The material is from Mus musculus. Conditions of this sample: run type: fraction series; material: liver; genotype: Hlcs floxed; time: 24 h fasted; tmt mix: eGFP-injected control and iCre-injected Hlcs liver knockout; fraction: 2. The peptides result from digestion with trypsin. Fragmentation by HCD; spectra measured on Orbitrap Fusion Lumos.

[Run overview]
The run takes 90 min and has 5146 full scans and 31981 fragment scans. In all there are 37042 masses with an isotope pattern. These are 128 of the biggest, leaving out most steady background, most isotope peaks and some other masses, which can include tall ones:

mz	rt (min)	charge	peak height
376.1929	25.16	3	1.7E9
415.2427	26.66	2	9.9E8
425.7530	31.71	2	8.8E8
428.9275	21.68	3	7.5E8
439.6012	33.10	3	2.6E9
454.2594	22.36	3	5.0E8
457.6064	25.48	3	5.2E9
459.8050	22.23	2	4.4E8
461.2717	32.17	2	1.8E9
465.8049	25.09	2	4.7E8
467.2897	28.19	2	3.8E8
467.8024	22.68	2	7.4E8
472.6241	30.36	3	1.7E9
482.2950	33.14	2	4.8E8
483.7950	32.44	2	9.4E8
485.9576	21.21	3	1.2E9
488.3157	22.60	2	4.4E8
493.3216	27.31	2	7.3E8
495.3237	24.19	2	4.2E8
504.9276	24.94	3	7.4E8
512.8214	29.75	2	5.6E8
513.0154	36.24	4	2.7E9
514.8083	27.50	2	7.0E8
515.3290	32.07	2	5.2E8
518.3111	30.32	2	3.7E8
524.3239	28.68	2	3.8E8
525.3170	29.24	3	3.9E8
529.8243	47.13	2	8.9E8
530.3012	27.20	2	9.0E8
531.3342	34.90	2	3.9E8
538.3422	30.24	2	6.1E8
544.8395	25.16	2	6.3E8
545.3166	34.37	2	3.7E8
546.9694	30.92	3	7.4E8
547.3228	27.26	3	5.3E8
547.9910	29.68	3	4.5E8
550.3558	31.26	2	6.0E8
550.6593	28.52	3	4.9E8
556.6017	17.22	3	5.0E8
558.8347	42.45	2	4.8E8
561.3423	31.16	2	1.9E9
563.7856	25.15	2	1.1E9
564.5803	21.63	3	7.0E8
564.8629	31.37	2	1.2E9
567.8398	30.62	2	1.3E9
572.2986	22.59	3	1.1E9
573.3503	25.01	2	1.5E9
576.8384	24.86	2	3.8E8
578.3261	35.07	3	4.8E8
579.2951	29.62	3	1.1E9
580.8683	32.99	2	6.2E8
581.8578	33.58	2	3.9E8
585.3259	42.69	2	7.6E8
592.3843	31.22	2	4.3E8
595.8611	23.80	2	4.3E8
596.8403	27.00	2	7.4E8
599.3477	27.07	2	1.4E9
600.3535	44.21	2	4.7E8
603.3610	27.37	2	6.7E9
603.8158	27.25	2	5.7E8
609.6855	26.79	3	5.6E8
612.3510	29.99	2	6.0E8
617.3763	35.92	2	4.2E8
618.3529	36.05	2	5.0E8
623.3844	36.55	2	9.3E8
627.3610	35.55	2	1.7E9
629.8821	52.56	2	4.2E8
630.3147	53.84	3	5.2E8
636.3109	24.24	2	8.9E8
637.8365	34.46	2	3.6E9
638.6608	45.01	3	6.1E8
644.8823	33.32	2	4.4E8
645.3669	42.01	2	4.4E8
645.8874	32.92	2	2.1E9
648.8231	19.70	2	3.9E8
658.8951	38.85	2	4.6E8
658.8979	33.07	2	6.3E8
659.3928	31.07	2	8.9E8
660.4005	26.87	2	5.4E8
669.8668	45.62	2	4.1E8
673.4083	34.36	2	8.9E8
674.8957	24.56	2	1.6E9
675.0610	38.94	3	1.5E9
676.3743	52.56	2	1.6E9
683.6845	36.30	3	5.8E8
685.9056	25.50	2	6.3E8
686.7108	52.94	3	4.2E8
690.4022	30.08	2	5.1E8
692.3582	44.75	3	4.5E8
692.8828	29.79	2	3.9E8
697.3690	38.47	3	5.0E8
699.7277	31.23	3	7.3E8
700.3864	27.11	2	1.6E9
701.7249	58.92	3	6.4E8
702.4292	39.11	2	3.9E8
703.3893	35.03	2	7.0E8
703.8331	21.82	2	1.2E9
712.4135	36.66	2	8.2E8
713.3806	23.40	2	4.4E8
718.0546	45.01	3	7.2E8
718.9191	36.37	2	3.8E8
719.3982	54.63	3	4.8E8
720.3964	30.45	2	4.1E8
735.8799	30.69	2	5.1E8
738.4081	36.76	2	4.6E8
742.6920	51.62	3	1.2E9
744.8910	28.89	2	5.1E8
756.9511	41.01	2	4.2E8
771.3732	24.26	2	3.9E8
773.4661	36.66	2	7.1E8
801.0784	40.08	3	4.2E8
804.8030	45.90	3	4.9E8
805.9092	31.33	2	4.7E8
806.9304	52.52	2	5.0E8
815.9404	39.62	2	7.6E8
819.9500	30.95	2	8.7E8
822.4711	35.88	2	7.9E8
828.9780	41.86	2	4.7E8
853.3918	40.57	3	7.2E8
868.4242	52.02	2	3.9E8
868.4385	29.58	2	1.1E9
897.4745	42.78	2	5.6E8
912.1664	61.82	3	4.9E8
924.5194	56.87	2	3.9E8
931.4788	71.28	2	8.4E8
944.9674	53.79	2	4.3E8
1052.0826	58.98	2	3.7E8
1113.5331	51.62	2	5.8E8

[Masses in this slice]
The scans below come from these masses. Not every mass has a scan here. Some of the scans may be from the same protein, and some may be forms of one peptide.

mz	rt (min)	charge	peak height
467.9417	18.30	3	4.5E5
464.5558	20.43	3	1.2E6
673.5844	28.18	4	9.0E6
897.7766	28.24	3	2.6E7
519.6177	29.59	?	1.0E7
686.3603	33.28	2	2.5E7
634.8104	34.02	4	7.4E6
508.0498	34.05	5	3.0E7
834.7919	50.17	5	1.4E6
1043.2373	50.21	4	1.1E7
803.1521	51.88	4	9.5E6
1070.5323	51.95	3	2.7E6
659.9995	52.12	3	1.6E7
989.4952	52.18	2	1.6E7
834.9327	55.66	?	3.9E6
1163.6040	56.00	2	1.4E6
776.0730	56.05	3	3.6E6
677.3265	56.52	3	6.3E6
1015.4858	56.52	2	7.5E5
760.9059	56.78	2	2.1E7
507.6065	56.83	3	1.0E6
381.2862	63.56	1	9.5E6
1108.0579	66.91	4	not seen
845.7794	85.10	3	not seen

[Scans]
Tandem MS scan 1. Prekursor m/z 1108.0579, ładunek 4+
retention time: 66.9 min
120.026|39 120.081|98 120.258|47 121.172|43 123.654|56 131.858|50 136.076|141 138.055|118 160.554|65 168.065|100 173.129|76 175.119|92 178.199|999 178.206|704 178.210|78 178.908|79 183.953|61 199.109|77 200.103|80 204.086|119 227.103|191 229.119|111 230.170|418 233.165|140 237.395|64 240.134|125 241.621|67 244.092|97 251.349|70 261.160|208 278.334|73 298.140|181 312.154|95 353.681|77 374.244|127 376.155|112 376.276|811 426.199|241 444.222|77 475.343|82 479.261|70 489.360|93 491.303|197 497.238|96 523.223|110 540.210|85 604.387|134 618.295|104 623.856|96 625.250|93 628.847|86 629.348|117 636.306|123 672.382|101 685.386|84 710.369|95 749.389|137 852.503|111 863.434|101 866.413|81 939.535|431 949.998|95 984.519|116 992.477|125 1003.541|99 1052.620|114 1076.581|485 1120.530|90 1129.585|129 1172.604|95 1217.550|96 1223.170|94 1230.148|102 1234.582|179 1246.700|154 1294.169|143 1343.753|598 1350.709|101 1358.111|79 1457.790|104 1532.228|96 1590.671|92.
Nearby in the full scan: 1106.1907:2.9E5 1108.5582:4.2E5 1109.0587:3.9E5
Ion assignments:
376.28,y_1+ +K(tmt)
491.30,y_2+ +D
604.39,y_3+ +I
852.50,y_5+ +TF
939.54,y_6+ +S
1052.62,y_7+ +I
1246.70,y_9+ +HG
623.86,y_9++
1343.75,y_10+ +P
672.38,y_10++
1457.79,y_11+ +N
1172.60,y_20++
261.16,b_2+ +IF
374.24,b_3+ +L
636.31,b_5+ +M(ox)D
749.39,b_6+ +L
863.43,b_7+ +N
992.48,b_8+ +E
1120.53,b_9+ +Q
1234.58,b_10+ +N
618.30,b_5-H2O+
1217.55,b_10-NH3+
233.17,a_2+
298.14,int(PEA)
376.16,int(LM(ox)D)
426.20,int(PEAQ)
497.24,int(PEAQA)
523.22,int(FLM(ox)D)
120.08,imm F
230.17,intact tag
Leading candidate: IFLM(ox)DLNEQNPEAQALEISGGLDQESLNPHGISTFIDK(tmt) [90%]

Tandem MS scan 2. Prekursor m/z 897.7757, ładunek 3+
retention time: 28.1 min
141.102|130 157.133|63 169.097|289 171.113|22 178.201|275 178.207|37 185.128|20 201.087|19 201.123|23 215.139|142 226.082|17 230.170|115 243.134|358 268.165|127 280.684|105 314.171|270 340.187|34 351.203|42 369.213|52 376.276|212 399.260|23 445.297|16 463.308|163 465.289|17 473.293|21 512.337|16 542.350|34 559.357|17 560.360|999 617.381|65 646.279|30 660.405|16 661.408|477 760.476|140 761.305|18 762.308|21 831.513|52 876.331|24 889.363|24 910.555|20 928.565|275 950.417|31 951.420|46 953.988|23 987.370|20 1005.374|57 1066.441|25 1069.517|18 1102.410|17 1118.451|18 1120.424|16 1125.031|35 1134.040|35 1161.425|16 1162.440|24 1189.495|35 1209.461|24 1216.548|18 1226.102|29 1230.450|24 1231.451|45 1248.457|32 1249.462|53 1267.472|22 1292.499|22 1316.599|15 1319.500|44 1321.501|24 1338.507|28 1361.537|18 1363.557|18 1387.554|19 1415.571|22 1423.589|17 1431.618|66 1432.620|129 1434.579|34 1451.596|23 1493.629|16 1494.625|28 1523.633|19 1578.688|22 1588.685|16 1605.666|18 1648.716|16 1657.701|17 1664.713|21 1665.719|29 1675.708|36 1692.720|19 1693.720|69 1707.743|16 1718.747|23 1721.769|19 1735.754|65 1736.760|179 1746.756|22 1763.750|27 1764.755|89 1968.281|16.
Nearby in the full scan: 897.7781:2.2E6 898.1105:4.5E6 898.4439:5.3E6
Ion assignments:
376.28,y_1+ +K(tmt)
463.31,y_2+ +S
560.36,y_3+ +P
280.68,y_3++
661.41,y_4+ +T
760.48,y_5+ +V
831.51,y_6+ +A
928.57,y_7+ +P
243.13,b_2+ +LE
314.17,b_3+ +A
1316.60,b_12+
1431.62,b_13+ +D
1692.72,b_16+ +SSS
1763.75,b_17+ +A
445.30,y_2-H2O+
542.35,y_3-H2O+
910.56,y_7-H2O+
215.14,a_2+
1664.71,a_16+
1735.75,a_17+
141.10,int(AP-CO)
157.13,int(AI-CO)
169.10,int(AP)
171.11,int(AV)
185.13,int(AI)
201.09,int(EA)
201.12,int(VT)
268.17,int(PAV)
369.21,int(PAVT)
230.17,intact tag
1665.72,a_16+ isotope
Leading candidate: LEAIEDDSGRETDSSSAPAVTPSK(tmt) [99%]

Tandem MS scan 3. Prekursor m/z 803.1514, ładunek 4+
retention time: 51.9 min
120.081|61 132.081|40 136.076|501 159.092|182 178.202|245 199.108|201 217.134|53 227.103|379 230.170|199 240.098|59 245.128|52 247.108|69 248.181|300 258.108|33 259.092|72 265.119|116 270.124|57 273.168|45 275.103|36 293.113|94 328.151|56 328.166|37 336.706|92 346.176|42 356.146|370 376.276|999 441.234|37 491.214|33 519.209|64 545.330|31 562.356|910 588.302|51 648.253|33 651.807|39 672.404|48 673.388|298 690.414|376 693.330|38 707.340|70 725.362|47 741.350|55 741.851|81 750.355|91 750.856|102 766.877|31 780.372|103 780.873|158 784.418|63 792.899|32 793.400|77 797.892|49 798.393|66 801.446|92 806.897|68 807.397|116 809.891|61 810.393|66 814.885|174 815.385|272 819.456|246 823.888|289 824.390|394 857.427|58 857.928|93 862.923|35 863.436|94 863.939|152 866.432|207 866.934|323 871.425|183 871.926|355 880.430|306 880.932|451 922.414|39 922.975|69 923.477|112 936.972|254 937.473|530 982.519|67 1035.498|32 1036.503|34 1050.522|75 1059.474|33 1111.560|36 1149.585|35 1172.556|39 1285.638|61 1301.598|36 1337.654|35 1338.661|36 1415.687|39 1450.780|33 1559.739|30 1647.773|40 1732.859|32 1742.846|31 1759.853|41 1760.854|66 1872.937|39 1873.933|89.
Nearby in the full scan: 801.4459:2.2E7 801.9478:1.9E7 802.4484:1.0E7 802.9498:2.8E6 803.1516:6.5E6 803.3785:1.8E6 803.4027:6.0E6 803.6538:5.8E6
Ion assignments:
376.28,y_1+ +K(tmt)
562.36,y_2+ +W
690.41,y_3+ +Q
819.46,y_4+ +E
982.52,y_5+ +Y
1111.56,y_6+ +E
1337.65,y_8+ +PE
1559.74,b_12+
780.37,b_12++
823.89,b_13++ +S
1759.85,b_14+ +L
880.43,b_14++
1872.94,b_15+ +L
936.97,b_15++
545.33,y_2-NH3+
273.17,y_2-NH3++
672.40,y_3-H2O+
673.39,y_3-NH3+
801.45,y_4-H2O+
814.89,b_13-H2O++
871.43,b_14-H2O++
199.11,int(PT)
227.10,int(PE)
240.10,int(EQ-H2O)
258.11,int(EQ)
259.09,int(EE)
265.12,int(EY-CO)
275.10,int(EY-H2O)
293.11,int(EY)
356.15,int(PEE)
441.23,int(PTLE)
519.21,int(PEEY)
648.25,int(PEEYE)
120.08,imm F
136.08,imm Y
159.09,imm W
230.17,intact tag
780.87,b_12++ isotope
815.39,b_13-H2O++ isotope
824.39,b_13++ isotope
871.93,b_14-H2O++ isotope
880.93,b_14++ isotope
937.47,b_15++ isotope
1338.66,y_8+ isotope
1760.85,b_14+ isotope
Leading candidate: (tmt)-FPTLEHC(cam)TTGGESLLPEEYEQWK(tmt) [99%]

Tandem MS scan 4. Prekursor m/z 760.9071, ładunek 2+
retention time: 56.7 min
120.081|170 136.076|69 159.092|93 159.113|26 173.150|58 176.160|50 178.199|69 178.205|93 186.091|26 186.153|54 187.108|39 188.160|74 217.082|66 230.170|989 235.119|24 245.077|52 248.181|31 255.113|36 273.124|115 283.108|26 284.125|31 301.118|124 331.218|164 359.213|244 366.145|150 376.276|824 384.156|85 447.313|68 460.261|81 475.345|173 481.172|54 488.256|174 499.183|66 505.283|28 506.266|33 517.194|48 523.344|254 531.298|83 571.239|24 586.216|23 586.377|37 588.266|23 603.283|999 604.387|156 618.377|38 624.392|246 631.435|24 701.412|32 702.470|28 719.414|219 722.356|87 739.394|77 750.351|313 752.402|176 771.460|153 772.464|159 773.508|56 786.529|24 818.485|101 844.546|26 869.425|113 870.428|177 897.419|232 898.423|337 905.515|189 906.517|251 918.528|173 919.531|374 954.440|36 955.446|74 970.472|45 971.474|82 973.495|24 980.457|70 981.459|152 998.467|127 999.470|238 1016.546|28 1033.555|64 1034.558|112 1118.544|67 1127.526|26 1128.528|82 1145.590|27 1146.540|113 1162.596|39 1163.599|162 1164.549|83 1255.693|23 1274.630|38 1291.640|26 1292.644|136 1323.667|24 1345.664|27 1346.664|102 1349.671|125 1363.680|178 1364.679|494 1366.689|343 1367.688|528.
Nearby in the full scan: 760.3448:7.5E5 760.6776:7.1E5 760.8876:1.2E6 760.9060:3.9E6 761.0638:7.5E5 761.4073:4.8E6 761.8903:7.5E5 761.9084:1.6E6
Ion assignments:
376.28,y_1+ +K(tmt)
523.34,y_2+ +F
624.39,y_3+ +T
771.46,y_4+ +F
918.53,y_5+ +F
1033.56,y_6+ +D
1162.60,y_7+ +E
359.21,b_1+ +(tmt)-E
488.26,b_2+ +E
603.28,b_3+ +D
750.35,b_4+ +F
897.42,b_5+ +F
998.47,b_6+ +T
980.46,b_6-H2O+
1127.53,b_7-H2O+
331.22,a_1+
460.26,a_2+
722.36,a_4+
869.43,a_5+
970.47,a_6+
120.08,imm F
230.17,intact tag
Leading candidate: (tmt)-EEDFFTFK(tmt) [99%]

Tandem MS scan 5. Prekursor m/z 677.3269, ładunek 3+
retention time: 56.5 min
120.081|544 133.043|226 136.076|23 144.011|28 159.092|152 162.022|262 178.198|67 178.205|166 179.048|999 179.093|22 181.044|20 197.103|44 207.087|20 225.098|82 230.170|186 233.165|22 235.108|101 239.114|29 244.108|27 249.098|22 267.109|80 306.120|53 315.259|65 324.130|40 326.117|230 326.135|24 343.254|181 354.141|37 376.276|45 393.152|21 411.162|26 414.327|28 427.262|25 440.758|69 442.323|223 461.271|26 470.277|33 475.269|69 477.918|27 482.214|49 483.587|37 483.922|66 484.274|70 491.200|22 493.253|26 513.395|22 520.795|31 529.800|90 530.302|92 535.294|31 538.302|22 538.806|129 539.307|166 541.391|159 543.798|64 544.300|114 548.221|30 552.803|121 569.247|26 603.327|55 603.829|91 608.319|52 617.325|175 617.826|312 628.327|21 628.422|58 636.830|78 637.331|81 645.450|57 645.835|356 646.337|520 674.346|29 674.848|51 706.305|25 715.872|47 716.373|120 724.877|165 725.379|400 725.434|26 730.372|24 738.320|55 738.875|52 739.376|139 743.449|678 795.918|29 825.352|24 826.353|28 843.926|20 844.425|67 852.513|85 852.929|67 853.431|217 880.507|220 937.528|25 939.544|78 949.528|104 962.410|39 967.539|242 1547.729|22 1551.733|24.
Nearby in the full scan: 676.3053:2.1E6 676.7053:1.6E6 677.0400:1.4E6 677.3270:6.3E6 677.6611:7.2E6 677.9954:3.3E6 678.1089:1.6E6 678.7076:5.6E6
Ion assignments:
179.05,y_1+ +C(cam)
326.12,y_2+ +F
343.25,b_1+ +(tmt)-L
442.32,b_2+ +V
541.39,b_3+ +V
628.42,b_4+ +S
743.45,b_5+ +D
880.51,b_6+ +H
440.76,b_6++
967.54,b_7+ +S
484.27,b_7++
552.80,b_8++ +H
617.33,b_9++ +E
645.84,b_10++ +G
738.88,b_11++ +W
852.93,b_13++ +LD
725.43,b_5-H2O+
949.53,b_7-H2O+
475.27,b_7-H2O++
543.80,b_8-H2O++
608.32,b_9-H2O++
636.83,b_10-H2O++
843.93,b_13-H2O++
315.26,a_1+
414.33,a_2+
513.40,a_3+
852.51,a_6+
939.54,a_7+
197.10,int(HS-CO)
207.09,int(HS-H2O)
225.10,int(HS)
239.11,int(HE-CO)
244.11,int(GW)
249.10,int(HE-H2O)
267.11,int(HE)
306.12,int(HEG-H2O)
324.13,int(HEG)
354.14,int(SHE)
411.16,int(SHEG)
491.20,int(HSHE)
120.08,imm F
133.04,imm C(cam)
159.09,imm W
230.17,intact tag
637.33,b_10-H2O++ isotope
646.34,b_10++ isotope
Leading candidate: (tmt)-LVVSDHSHEGWLDFC(cam) [99%]

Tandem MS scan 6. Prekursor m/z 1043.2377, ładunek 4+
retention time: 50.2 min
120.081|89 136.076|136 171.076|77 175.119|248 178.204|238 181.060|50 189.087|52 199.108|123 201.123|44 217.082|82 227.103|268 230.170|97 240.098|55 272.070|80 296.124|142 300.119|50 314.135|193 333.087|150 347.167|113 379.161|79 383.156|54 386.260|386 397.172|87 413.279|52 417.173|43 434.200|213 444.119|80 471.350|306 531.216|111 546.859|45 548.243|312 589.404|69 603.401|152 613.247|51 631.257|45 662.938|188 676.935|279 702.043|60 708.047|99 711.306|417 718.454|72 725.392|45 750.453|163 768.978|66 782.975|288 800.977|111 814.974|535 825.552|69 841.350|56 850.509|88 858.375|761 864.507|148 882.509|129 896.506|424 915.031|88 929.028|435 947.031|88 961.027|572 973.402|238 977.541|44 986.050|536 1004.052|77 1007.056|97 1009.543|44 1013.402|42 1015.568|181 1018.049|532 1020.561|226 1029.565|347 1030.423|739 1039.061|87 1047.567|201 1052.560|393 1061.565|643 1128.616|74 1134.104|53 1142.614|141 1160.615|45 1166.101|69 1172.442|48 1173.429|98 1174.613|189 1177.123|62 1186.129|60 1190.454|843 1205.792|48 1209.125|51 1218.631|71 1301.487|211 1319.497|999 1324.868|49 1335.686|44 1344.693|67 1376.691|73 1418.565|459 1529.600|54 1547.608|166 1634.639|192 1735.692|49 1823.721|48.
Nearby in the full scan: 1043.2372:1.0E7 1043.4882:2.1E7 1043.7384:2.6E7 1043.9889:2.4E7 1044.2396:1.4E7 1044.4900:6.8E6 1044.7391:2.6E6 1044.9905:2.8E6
Ion assignments:
175.12,y_1+ +R
347.17,y_3+ +GD
434.20,y_4+ +S
548.24,y_5+ +N
711.31,y_6+ +Y
858.38,y_7+ +F
973.40,y_8+ +D
1030.42,y_9+ +G
1190.45,y_10+ +C(cam)
1319.50,y_11+ +E
1418.57,y_12+ +V
1547.61,y_13+ +E
1634.64,y_14+ +S
1735.69,y_15+ +T
471.35,b_2+ +IK(tmt)
825.55,b_5+ +PTR
413.28,b_5++
546.86,b_8++ +PLG
1205.79,b_9+ +L
603.40,b_9++
676.94,b_10++ +F
750.45,b_11++ +M(ox)
814.97,b_12++ +E
896.51,b_13++ +Y
961.03,b_14++ +E
1018.05,b_15++ +N
1061.57,b_16++ +S
708.05,b_16+++
1174.61,b_18++ +PE
1376.69,b_22++
417.17,y_4-NH3+
531.22,y_5-NH3+
841.35,y_7-NH3+
1013.40,y_9-NH3+
1172.44,y_10-H2O+
1173.43,y_10-NH3+
1301.49,y_11-H2O+
1529.60,y_13-H2O+
1009.54,b_15-NH3++
1052.56,b_16-H2O++
1166.10,b_18-NH3++
1209.13,b_19-H2O++
171.08,int(ST-H2O)
189.09,int(ST)
199.11,int(PT)
217.08,int(ES)
227.10,int(PE)
296.12,int(SPE-H2O)
314.14,int(SPE)
333.09,int(C(cam)GD)
631.26,int(PESTSE)
120.08,imm F
136.08,imm Y
230.17,intact tag
Leading candidate: IK(tmt)PTRPLGLFM(ox)EYENSPESTSEVEC(cam)GDFYNSGDR [98%]

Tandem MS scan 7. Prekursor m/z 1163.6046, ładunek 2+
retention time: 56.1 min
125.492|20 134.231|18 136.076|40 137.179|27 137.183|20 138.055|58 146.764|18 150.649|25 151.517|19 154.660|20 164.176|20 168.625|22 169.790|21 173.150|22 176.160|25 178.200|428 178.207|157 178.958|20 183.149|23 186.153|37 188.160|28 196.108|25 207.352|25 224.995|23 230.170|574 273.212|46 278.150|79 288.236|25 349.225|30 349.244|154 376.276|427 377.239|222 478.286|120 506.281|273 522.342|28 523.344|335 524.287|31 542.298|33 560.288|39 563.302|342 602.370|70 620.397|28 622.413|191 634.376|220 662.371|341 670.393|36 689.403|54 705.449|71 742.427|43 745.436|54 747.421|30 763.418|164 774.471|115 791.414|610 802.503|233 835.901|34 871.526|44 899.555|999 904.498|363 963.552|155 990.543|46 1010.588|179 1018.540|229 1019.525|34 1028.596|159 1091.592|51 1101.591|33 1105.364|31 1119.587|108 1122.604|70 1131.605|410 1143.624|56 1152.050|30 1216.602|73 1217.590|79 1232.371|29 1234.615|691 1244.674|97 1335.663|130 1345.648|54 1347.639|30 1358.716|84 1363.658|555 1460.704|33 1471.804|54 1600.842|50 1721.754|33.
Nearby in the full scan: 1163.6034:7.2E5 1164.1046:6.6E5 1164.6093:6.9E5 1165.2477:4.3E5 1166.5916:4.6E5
Ion assignments:
376.28,y_1+ +K(tmt)
523.34,y_2+ +F
622.41,y_3+ +V
963.55,y_6+ +PPM(ox)
377.24,b_1+ +(tmt)-F
506.28,b_2+ +E
563.30,b_3+ +G
662.37,b_4+ +V
791.41,b_5+ +E
904.50,b_6+ +L
1018.54,b_7+ +N
1119.59,b_8+ +T
1234.62,b_9+ +D
1363.66,b_10+ +E
1460.70,b_11+ +P
705.45,y_4-CH4SO+
802.50,y_5-CH4SO+
899.56,y_6-CH4SO+
1028.60,y_7-CH4SO+
1143.62,y_8-CH4SO+
1244.67,y_9-CH4SO+
1358.72,y_10-CH4SO+
1471.80,y_11-CH4SO+
1600.84,y_12-CH4SO+
1216.60,b_9-H2O+
1217.59,b_9-NH3+
1345.65,b_10-H2O+
349.24,a_1+
478.29,a_2+
634.38,a_4+
763.42,a_5+
990.54,a_7+
1091.59,a_8+
1335.66,a_10+
1131.61,parent-CH4SO++
230.17,intact tag
Leading candidate: (tmt)-FEGVELNTDEPPM(ox)VFK(tmt) [99%]

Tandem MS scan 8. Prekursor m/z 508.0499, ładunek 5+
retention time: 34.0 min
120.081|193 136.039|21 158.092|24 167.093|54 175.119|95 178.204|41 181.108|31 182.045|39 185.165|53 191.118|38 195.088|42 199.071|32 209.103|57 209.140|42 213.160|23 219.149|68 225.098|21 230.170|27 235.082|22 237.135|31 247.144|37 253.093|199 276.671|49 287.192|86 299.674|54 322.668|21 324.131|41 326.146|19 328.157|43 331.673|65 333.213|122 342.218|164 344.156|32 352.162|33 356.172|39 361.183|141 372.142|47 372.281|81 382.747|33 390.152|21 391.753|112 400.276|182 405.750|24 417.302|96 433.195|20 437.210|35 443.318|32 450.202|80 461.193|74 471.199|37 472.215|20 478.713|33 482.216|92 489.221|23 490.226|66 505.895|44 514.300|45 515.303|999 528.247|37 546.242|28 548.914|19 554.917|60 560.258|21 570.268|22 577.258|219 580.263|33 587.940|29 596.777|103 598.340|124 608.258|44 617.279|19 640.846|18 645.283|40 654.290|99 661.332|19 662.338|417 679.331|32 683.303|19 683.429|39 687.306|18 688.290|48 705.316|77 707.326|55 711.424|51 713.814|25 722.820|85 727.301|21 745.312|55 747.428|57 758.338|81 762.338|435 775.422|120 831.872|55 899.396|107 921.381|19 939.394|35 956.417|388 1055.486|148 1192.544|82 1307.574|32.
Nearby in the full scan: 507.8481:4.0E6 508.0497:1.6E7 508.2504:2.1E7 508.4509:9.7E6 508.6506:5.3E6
Ion assignments:
175.12,y_1+ +R
361.18,y_3+ +GE
490.23,y_4+ +E
577.26,y_5+ +S
705.32,y_6+ +Q
762.34,y_7+ +G
899.40,y_8+ +H
450.20,y_8++
956.42,y_9+ +G
478.71,y_9++
1055.49,y_10+ +V
528.25,y_10++
1192.54,y_11+ +H
596.78,y_11++
1307.57,y_12+ +D
654.29,y_12++
722.82,y_13++ +H
482.22,y_13+++
758.34,y_14++ +A
505.90,y_14+++
831.87,y_15++ +F
554.92,y_15+++
587.94,y_16+++ +V
287.19,b_1+ +(tmt)-G
400.28,b_2+ +L
515.30,b_3+ +D
662.34,b_4+ +M(ox)
775.42,b_5+ +L
158.09,y_1-NH3+
344.16,y_3-NH3+
472.22,y_4-H2O+
687.31,y_6-H2O+
688.29,y_6-NH3+
745.31,y_7-NH3+
939.39,y_9-NH3+
645.28,y_12-H2O++
713.81,y_13-H2O++
598.34,b_4-CH4SO+
711.42,b_5-CH4SO+
372.28,a_2+
747.43,a_5+
167.09,int(GH-CO)
181.11,int(AH-CO)
185.17,int(LV-CO)
195.09,int(GH)
209.10,int(AH)
209.14,int(HV-CO)
213.16,int(LV)
219.15,int(VF-CO)
225.10,int(HD-CO)
237.14,int(HV)
247.14,int(VF)
253.09,int(HD)
324.13,int(AHD)
352.16,int(DHV)
356.17,int(FAH)
390.15,int(HDH)
461.19,int(AHDH)
471.20,int(FAHD)
489.22,int(HDHV)
120.08,imm F
230.17,intact tag
Leading candidate: (tmt)-GLDM(ox)LVFAHDHVGHGQSEGER [99%]

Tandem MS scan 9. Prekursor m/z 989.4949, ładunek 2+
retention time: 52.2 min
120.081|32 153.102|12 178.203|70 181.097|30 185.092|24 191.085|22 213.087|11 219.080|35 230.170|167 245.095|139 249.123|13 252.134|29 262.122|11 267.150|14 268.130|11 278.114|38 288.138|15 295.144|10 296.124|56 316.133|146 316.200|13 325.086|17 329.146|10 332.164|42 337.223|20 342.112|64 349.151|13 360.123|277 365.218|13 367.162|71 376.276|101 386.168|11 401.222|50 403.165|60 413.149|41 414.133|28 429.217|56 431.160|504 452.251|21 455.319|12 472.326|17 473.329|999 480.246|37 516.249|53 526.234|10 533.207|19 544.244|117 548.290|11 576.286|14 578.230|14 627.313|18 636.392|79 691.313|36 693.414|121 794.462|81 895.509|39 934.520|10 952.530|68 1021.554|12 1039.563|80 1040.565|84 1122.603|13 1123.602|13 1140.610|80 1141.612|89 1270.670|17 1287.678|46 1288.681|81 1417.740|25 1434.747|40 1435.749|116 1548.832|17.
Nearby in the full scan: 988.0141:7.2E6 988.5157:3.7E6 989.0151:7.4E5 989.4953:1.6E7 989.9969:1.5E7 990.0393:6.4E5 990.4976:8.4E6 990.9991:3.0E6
Ion assignments:
376.28,y_1+ +K(tmt)
473.33,y_2+ +P
636.39,y_3+ +Y
693.41,y_4+ +G
794.46,y_5+ +T
895.51,y_6+ +T
952.53,y_7+ +G
1039.56,y_8+ +S
1140.61,y_9+ +T
1287.68,y_10+ +F
1434.75,y_11+ +F
213.09,b_2+ +DP
360.12,b_3+ +M(ox)
431.16,b_4+ +A
544.24,b_5+ +I
691.31,b_6+ +F
455.32,y_2-H2O+
934.52,y_7-H2O+
1021.55,y_8-H2O+
1122.60,y_9-H2O+
296.12,b_3-CH4SO+
342.11,b_3-H2O+
367.16,b_4-CH4SO+
413.15,b_4-H2O+
480.25,b_5-CH4SO+
526.23,b_5-H2O+
627.31,b_6-CH4SO+
185.09,a_2+
403.17,a_4+
516.25,a_5+
191.09,int(M(ox)A-CO)
219.08,int(M(ox)A)
245.10,int(PM(ox))
249.12,int(FT)
267.15,int(FF-CO)
295.14,int(FF)
316.13,int(PM(ox)A)
332.16,int(M(ox)AI)
429.22,int(PM(ox)AI)
576.29,int(PM(ox)AIF)
120.08,imm F
230.17,intact tag
1040.57,y_8+ isotope
1123.60,y_9-H2O+ isotope
1141.61,y_9+ isotope
Leading candidate: DPM(ox)AIFFTSGTTGYPK(tmt) [99%]

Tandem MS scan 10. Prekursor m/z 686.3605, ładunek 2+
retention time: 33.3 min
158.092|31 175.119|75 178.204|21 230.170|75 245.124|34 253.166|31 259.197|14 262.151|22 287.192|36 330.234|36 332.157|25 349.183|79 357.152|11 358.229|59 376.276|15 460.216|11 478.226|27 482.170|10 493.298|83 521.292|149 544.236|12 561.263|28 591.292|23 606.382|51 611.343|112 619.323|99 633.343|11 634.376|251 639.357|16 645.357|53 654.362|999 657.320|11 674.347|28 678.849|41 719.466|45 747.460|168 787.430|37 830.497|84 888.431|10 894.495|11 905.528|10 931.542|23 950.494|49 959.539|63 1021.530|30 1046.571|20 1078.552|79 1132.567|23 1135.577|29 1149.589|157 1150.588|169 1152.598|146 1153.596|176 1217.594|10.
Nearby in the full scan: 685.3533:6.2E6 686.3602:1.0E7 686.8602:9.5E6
Ion assignments:
175.12,y_1+ +R
262.15,y_2+ +S
349.18,y_3+ +S
478.23,y_4+ +E
287.19,b_1+ +(tmt)-G
358.23,b_2+ +A
521.29,b_3+ +Y
634.38,b_4+ +L
747.46,b_5+ +L
894.50,b_6+ +M(ox)
158.09,y_1-NH3+
245.12,y_2-NH3+
332.16,y_3-NH3+
460.22,y_4-H2O+
561.26,y_5-CH4SO+
674.35,y_6-CH4SO+
787.43,y_7-CH4SO+
950.49,y_8-CH4SO+
1021.53,y_9-CH4SO+
830.50,b_6-CH4SO+
959.54,b_7-CH4SO+
1046.57,b_8-CH4SO+
259.20,a_1+
330.23,a_2+
493.30,a_3+
606.38,a_4+
719.47,a_5+
654.36,parent-CH4SO++
230.17,intact tag
Leading candidate: (tmt)-GAYLLM(ox)ESSR [99%]

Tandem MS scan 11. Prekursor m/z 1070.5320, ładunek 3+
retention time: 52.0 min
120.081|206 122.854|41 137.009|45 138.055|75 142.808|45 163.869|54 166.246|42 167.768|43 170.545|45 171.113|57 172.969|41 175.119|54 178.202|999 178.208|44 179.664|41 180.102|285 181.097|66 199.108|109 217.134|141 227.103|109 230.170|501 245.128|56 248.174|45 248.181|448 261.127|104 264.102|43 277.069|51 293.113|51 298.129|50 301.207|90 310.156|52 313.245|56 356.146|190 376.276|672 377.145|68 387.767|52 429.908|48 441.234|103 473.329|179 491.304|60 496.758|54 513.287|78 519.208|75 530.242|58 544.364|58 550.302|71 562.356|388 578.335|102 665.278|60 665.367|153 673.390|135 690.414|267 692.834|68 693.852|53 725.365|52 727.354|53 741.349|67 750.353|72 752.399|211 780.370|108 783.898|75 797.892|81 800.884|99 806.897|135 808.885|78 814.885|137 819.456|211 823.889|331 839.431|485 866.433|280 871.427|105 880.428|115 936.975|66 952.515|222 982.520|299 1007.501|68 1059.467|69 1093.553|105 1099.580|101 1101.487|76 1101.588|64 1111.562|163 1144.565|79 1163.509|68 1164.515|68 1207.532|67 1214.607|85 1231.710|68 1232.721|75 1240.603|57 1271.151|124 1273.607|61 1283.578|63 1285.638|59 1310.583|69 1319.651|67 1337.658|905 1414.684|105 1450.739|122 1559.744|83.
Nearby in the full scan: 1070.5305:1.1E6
Same neutral mass as scan 3, at another charge and at about the same time. The peaks in common include scan 3's b_15++, y_1+, y_2+, y_3+, y_4+, y_5+, y_6+ and y_8+.
Ion assignments:
376.28,y_1+ +K(tmt)
562.36,y_2+ +W
690.41,y_3+ +Q
819.46,y_4+ +E
982.52,y_5+ +Y
1111.56,y_6+ +E
1240.60,y_7+ +E
1337.66,y_8+ +P
1450.74,y_9+ +L
1559.74,b_12+
780.37,b_12++
823.89,b_13++ +S
880.43,b_14++ +L
936.98,b_15++ +L
673.39,y_3-NH3+
1093.55,y_6-H2O+
1319.65,y_8-H2O+
814.89,b_13-H2O++
871.43,b_14-H2O++
356.15,int(PEE)
441.23,int(PTLE)
519.21,int(PEEY)
120.08,imm F
230.17,intact tag
Leading candidate: (tmt)-FPTLEHC(cam)TTGGESLLPEEYEQWK(tmt) [99%]

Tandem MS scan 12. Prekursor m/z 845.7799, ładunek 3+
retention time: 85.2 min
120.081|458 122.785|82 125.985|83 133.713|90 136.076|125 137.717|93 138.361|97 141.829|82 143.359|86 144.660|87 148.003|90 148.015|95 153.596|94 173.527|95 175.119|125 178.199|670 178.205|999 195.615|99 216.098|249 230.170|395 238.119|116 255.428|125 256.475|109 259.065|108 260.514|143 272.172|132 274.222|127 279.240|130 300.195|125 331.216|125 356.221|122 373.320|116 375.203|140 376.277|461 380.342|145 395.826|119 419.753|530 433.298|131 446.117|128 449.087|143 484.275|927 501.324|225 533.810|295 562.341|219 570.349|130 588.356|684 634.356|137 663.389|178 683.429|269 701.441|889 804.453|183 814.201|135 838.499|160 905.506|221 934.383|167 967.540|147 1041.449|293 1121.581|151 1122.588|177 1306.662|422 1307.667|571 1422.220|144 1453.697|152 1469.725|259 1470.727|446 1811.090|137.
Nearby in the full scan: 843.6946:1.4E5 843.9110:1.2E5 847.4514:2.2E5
Ion assignments:
175.12,y_1+ +R
634.36,y_6+
804.45,y_8+ +GI
905.51,y_9+ +T
1121.58,y_11+ +SE
1306.66,y_13+ +GQ
1469.73,y_14+ +Y
331.22,b_1+ +(tmt)-T
501.32,b_3+ +GL
588.36,b_4+ +S
701.44,b_5+ +I
838.50,b_6+ +H
419.75,b_6++
967.54,b_7+ +E
484.28,b_7++
533.81,b_8++ +V
570.35,b_4-H2O+
683.43,b_5-H2O+
136.08,imm Y
230.17,intact tag
1122.59,y_11+ isotope
1307.67,y_13+ isotope
1470.73,y_14+ isotope
Leading candidate: (tmt)-TGLSIHEVYGQSETGISSATLR [99%]

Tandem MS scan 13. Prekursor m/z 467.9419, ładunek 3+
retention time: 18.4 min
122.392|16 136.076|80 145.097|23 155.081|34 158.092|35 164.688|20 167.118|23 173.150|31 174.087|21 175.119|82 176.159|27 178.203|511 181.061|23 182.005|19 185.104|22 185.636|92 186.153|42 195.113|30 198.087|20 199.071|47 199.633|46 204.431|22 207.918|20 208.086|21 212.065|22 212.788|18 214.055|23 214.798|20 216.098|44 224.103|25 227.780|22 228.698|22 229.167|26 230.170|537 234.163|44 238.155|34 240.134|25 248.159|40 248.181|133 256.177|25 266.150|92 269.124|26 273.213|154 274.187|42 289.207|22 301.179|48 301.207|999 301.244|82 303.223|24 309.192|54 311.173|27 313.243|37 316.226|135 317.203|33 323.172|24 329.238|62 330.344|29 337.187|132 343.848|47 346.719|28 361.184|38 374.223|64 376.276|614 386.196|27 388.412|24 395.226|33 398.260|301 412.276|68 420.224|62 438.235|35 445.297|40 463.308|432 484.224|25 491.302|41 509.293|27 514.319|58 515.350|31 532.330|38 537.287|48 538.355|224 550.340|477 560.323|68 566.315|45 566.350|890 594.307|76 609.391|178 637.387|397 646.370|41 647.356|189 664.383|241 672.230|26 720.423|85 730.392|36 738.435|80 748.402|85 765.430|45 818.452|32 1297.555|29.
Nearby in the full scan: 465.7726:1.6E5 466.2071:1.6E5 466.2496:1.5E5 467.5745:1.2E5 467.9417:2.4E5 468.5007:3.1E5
Ion assignments:
376.28,y_1+ +K(tmt)
463.31,y_2+ +S
550.34,y_3+ +S
664.38,y_4+ +N
765.43,y_5+ +T
301.21,b_1+ +(tmt)-A
398.26,b_2+ +P
566.35,b_4+ +PA
637.39,b_5+ +A
738.44,b_6+ +T
445.30,y_2-H2O+
532.33,y_3-H2O+
646.37,y_4-H2O+
647.36,y_4-NH3+
748.40,y_5-NH3+
818.45,y_6-H2O+
720.42,b_6-H2O+
273.21,a_1+
538.36,a_4+
609.39,a_5+
167.12,int(PP-CO)
195.11,int(PP)
198.09,int(TN-H2O)
216.10,int(TN)
240.13,int(PAA)
266.15,int(PPA)
337.19,int(PPAA)
438.24,int(PPAAT)
230.17,intact tag
Leading candidate: (tmt)-APPAATNSSK(tmt) [99%]

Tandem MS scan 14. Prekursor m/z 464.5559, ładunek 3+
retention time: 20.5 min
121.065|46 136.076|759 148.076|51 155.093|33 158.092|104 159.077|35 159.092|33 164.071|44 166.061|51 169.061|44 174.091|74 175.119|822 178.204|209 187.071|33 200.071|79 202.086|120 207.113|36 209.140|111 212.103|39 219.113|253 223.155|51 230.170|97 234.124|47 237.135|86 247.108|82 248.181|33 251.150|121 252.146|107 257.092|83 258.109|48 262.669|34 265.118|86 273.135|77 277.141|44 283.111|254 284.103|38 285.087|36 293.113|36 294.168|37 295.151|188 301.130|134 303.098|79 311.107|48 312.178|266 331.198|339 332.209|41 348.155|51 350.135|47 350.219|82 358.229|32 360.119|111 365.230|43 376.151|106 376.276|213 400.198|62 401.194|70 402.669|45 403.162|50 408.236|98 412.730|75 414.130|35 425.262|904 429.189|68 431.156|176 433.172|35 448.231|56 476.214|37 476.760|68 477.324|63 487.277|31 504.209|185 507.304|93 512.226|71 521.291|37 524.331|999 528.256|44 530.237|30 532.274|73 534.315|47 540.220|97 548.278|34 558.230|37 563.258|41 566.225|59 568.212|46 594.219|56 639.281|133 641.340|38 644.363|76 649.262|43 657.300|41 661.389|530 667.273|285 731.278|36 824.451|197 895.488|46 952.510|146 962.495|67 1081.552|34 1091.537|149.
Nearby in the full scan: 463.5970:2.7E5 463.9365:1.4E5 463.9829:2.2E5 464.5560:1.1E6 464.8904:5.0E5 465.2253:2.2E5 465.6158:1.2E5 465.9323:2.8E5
Ion assignments:
175.12,y_1+ +R
312.18,y_2+ +H
425.26,y_3+ +L
524.33,y_4+ +V
262.67,y_4++
661.39,y_5+ +H
331.20,y_5++
824.45,y_6+ +Y
412.73,y_6++
895.49,y_7+ +A
952.51,y_8+ +G
476.76,y_8++
1081.55,y_9+ +E
311.11,b_2+ +M(ox)Y
568.21,b_5+ +EGA
158.09,y_1-NH3+
294.17,y_2-H2O+
295.15,y_2-NH3+
408.24,y_3-NH3+
507.30,y_4-NH3+
644.36,y_5-NH3+
532.27,y_9-H2O++
247.11,b_2-CH4SO+
376.15,b_3-CH4SO+
433.17,b_4-CH4SO+
504.21,b_5-CH4SO+
667.27,b_6-CH4SO+
283.11,a_2+
159.08,int(EG-CO)
169.06,int(EG-H2O)
187.07,int(EG)
209.14,int(HV-CO)
223.16,int(LH-CO)
237.14,int(HV)
251.15,int(LH)
258.11,int(EGA)
265.12,int(YE-CO)
273.14,int(YH-CO)
293.11,int(YE)
301.13,int(YH)
350.14,int(YEG)
350.22,int(HVL)
400.20,int(YHV)
429.19,int(GAYH)
487.28,int(HVLH)
136.08,imm Y
Leading candidate: M(ox)YEGAYHVLHR [99%]

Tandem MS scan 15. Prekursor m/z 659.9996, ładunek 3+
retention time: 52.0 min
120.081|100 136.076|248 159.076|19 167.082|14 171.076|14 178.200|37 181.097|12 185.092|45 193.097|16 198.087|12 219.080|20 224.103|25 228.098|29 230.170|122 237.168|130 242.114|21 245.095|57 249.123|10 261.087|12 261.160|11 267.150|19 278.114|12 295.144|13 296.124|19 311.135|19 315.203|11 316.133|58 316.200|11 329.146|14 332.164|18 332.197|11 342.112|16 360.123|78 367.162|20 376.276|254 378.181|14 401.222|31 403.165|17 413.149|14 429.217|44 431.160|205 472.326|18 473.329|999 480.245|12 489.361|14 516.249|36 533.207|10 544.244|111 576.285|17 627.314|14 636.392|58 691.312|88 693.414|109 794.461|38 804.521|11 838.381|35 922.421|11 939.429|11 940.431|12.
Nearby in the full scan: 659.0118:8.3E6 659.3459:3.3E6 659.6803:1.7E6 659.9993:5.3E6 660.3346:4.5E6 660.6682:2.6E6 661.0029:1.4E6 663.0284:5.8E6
The same neutral mass as scan 9, at another charge and at about the same time. Shared peaks include that scan's b_4+, b_5+, b_6+, y_1+, y_2+, y_3+, y_4+ and y_5+.
Ion assignments:
376.28,y_1+ +K(tmt)
473.33,y_2+ +P
237.17,y_2++
636.39,y_3+ +Y
693.41,y_4+ +G
794.46,y_5+ +T
360.12,b_3+ +DPM(ox)
431.16,b_4+ +A
544.24,b_5+ +I
691.31,b_6+ +F
838.38,b_7+ +F
939.43,b_8+ +T
296.12,b_3-CH4SO+
342.11,b_3-H2O+
367.16,b_4-CH4SO+
413.15,b_4-H2O+
480.25,b_5-CH4SO+
627.31,b_6-CH4SO+
185.09,a_2+
403.17,a_4+
516.25,a_5+
159.08,int(GT)
219.08,int(M(ox)A)
245.10,int(PM(ox))
249.12,int(FT)
261.16,int(IF)
267.15,int(FF-CO)
295.14,int(FF)
316.13,int(PM(ox)A)
332.16,int(M(ox)AI)
332.20,int(AIF)
429.22,int(PM(ox)AI)
576.29,int(PM(ox)AIF)
120.08,imm F
136.08,imm Y
230.17,intact tag
940.43,b_8+ isotope
Leading candidate: DPM(ox)AIFFTSGTTGYPK(tmt) [95%]

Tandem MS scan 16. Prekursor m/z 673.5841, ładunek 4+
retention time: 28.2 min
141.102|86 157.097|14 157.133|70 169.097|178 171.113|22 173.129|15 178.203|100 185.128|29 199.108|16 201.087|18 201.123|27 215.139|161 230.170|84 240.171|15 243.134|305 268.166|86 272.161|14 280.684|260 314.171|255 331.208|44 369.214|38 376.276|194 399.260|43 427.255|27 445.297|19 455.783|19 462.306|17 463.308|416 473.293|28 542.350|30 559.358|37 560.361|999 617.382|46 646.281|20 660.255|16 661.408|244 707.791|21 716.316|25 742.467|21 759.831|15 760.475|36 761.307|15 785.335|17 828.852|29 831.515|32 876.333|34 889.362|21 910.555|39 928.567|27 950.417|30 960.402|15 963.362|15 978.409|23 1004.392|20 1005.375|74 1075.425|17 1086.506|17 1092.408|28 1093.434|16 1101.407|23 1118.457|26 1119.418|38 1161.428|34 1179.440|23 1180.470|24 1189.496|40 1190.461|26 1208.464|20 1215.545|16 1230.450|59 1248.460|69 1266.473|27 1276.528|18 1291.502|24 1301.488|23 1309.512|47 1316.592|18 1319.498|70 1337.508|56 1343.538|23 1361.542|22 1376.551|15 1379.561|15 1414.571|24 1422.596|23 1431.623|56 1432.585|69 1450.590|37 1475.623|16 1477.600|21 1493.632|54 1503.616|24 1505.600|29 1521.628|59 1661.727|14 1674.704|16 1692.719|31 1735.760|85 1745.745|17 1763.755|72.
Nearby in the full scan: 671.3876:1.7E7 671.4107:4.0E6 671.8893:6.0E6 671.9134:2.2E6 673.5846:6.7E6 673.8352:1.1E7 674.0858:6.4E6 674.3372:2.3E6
The same neutral mass as scan 2, at another charge and at about the same time. Shared peaks include scan 2's y_1+, y_2+, y_3+, y_3++, y_4+, y_5+, y_6+ and y_7+.
Ion assignments:
376.28,y_1+ +K(tmt)
463.31,y_2+ +S
560.36,y_3+ +P
280.68,y_3++
661.41,y_4+ +T
331.21,y_4++
760.48,y_5+ +V
831.52,y_6+ +A
928.57,y_7+ +P
243.13,b_2+ +LE
314.17,b_3+ +A
427.26,b_4+ +I
1086.51,b_10+
1215.55,b_11+ +E
1316.59,b_12+ +T
1431.62,b_13+ +D
716.32,b_13++
759.83,b_14++ +S
1692.72,b_16+ +SS
1763.76,b_17+ +A
445.30,y_2-H2O+
542.35,y_3-H2O+
742.47,y_5-H2O+
910.56,y_7-H2O+
455.78,y_7-H2O++
1674.70,b_16-H2O+
1745.75,b_17-H2O+
215.14,a_2+
399.26,a_4+
1735.76,a_17+
141.10,int(AP-CO)
157.13,int(AI-CO)
169.10,int(AP)
171.11,int(AV)
173.13,int(VT-CO)
185.13,int(AI)
199.11,int(TP)
201.09,int(EA)
201.12,int(VT)
268.17,int(PAV)
272.16,int(AVT)
369.21,int(PAVT)
230.17,intact tag
Leading candidate: LEAIEDDSGRETDSSSAPAVTPSK(tmt) [99%]

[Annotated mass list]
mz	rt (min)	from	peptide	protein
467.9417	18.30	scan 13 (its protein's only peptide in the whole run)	(tmt)-APPAATNSSK(tmt)	Ubtf (rests on one peptide)
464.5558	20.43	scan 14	M(ox)YEGAYHVLHR	Mgll
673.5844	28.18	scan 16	LEAIEDDSGRETDSSSAPAVTPSK(tmt)	Usp14
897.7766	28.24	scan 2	LEAIEDDSGRETDSSSAPAVTPSK(tmt)	Usp14
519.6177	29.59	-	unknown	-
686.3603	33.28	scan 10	(tmt)-GAYLLM(ox)ESSR	Mgll
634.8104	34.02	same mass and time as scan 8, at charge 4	(tmt)-GLDM(ox)LVFAHDHVGHGQSEGER	Mgll
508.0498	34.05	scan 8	(tmt)-GLDM(ox)LVFAHDHVGHGQSEGER	Mgll
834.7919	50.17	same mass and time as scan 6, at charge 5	IK(tmt)PTRPLGLFM(ox)EYENSPESTSEVEC(cam)GDFYNSGDR	Acsm1
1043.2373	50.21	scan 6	IK(tmt)PTRPLGLFM(ox)EYENSPESTSEVEC(cam)GDFYNSGDR	Acsm1
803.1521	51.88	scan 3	(tmt)-FPTLEHC(cam)TTGGESLLPEEYEQWK(tmt)	Acsm1
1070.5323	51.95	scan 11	(tmt)-FPTLEHC(cam)TTGGESLLPEEYEQWK(tmt)	Acsm1
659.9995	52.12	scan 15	DPM(ox)AIFFTSGTTGYPK(tmt)	Acsm1
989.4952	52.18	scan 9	DPM(ox)AIFFTSGTTGYPK(tmt)	Acsm1
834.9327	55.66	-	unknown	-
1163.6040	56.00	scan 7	(tmt)-FEGVELNTDEPPM(ox)VFK(tmt)	Usp14
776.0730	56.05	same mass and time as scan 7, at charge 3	(tmt)-FEGVELNTDEPPM(ox)VFK(tmt)	Usp14
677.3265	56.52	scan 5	(tmt)-LVVSDHSHEGWLDFC(cam)	Acsm1
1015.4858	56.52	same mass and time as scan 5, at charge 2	(tmt)-LVVSDHSHEGWLDFC(cam)	Acsm1
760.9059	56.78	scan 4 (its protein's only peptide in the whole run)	(tmt)-EEDFFTFK(tmt)	Ugt1a5 (rests on one peptide)
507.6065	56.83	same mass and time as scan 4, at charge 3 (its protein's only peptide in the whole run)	(tmt)-EEDFFTFK(tmt)	Ugt1a5 (rests on one peptide)
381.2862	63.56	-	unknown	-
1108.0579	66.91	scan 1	IFLM(ox)DLNEQNPEAQALEISGGLDQESLNPHGISTFIDK(tmt)	Pon3
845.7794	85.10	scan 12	(tmt)-TGLSIHEVYGQSETGISSATLR	Acsm1

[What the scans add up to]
- Scans 2, 7 and 16: 2 peptides of Ubiquitin carboxyl-terminal hydrolase 14 (Usp14, Q9JMA1). These scans cover residues 15-30 and 215-238 of its 493 residues.
- Scans 3, 5, 6, 9, 11, 12 and 15: 5 peptides of Acyl-coenzyme A synthetase ACSM1, mitochondrial (Acsm1, Q91VA0). These scans cover residues 182-196, 215-230, 330-352, 355-376 and 416-449 of its 573 residues.
- Scans 8, 10 and 14: 3 peptides of Monoglyceride lipase (Mgll, O35678). These scans cover residues 67-87, 246-255 and 263-273 of its 303 residues.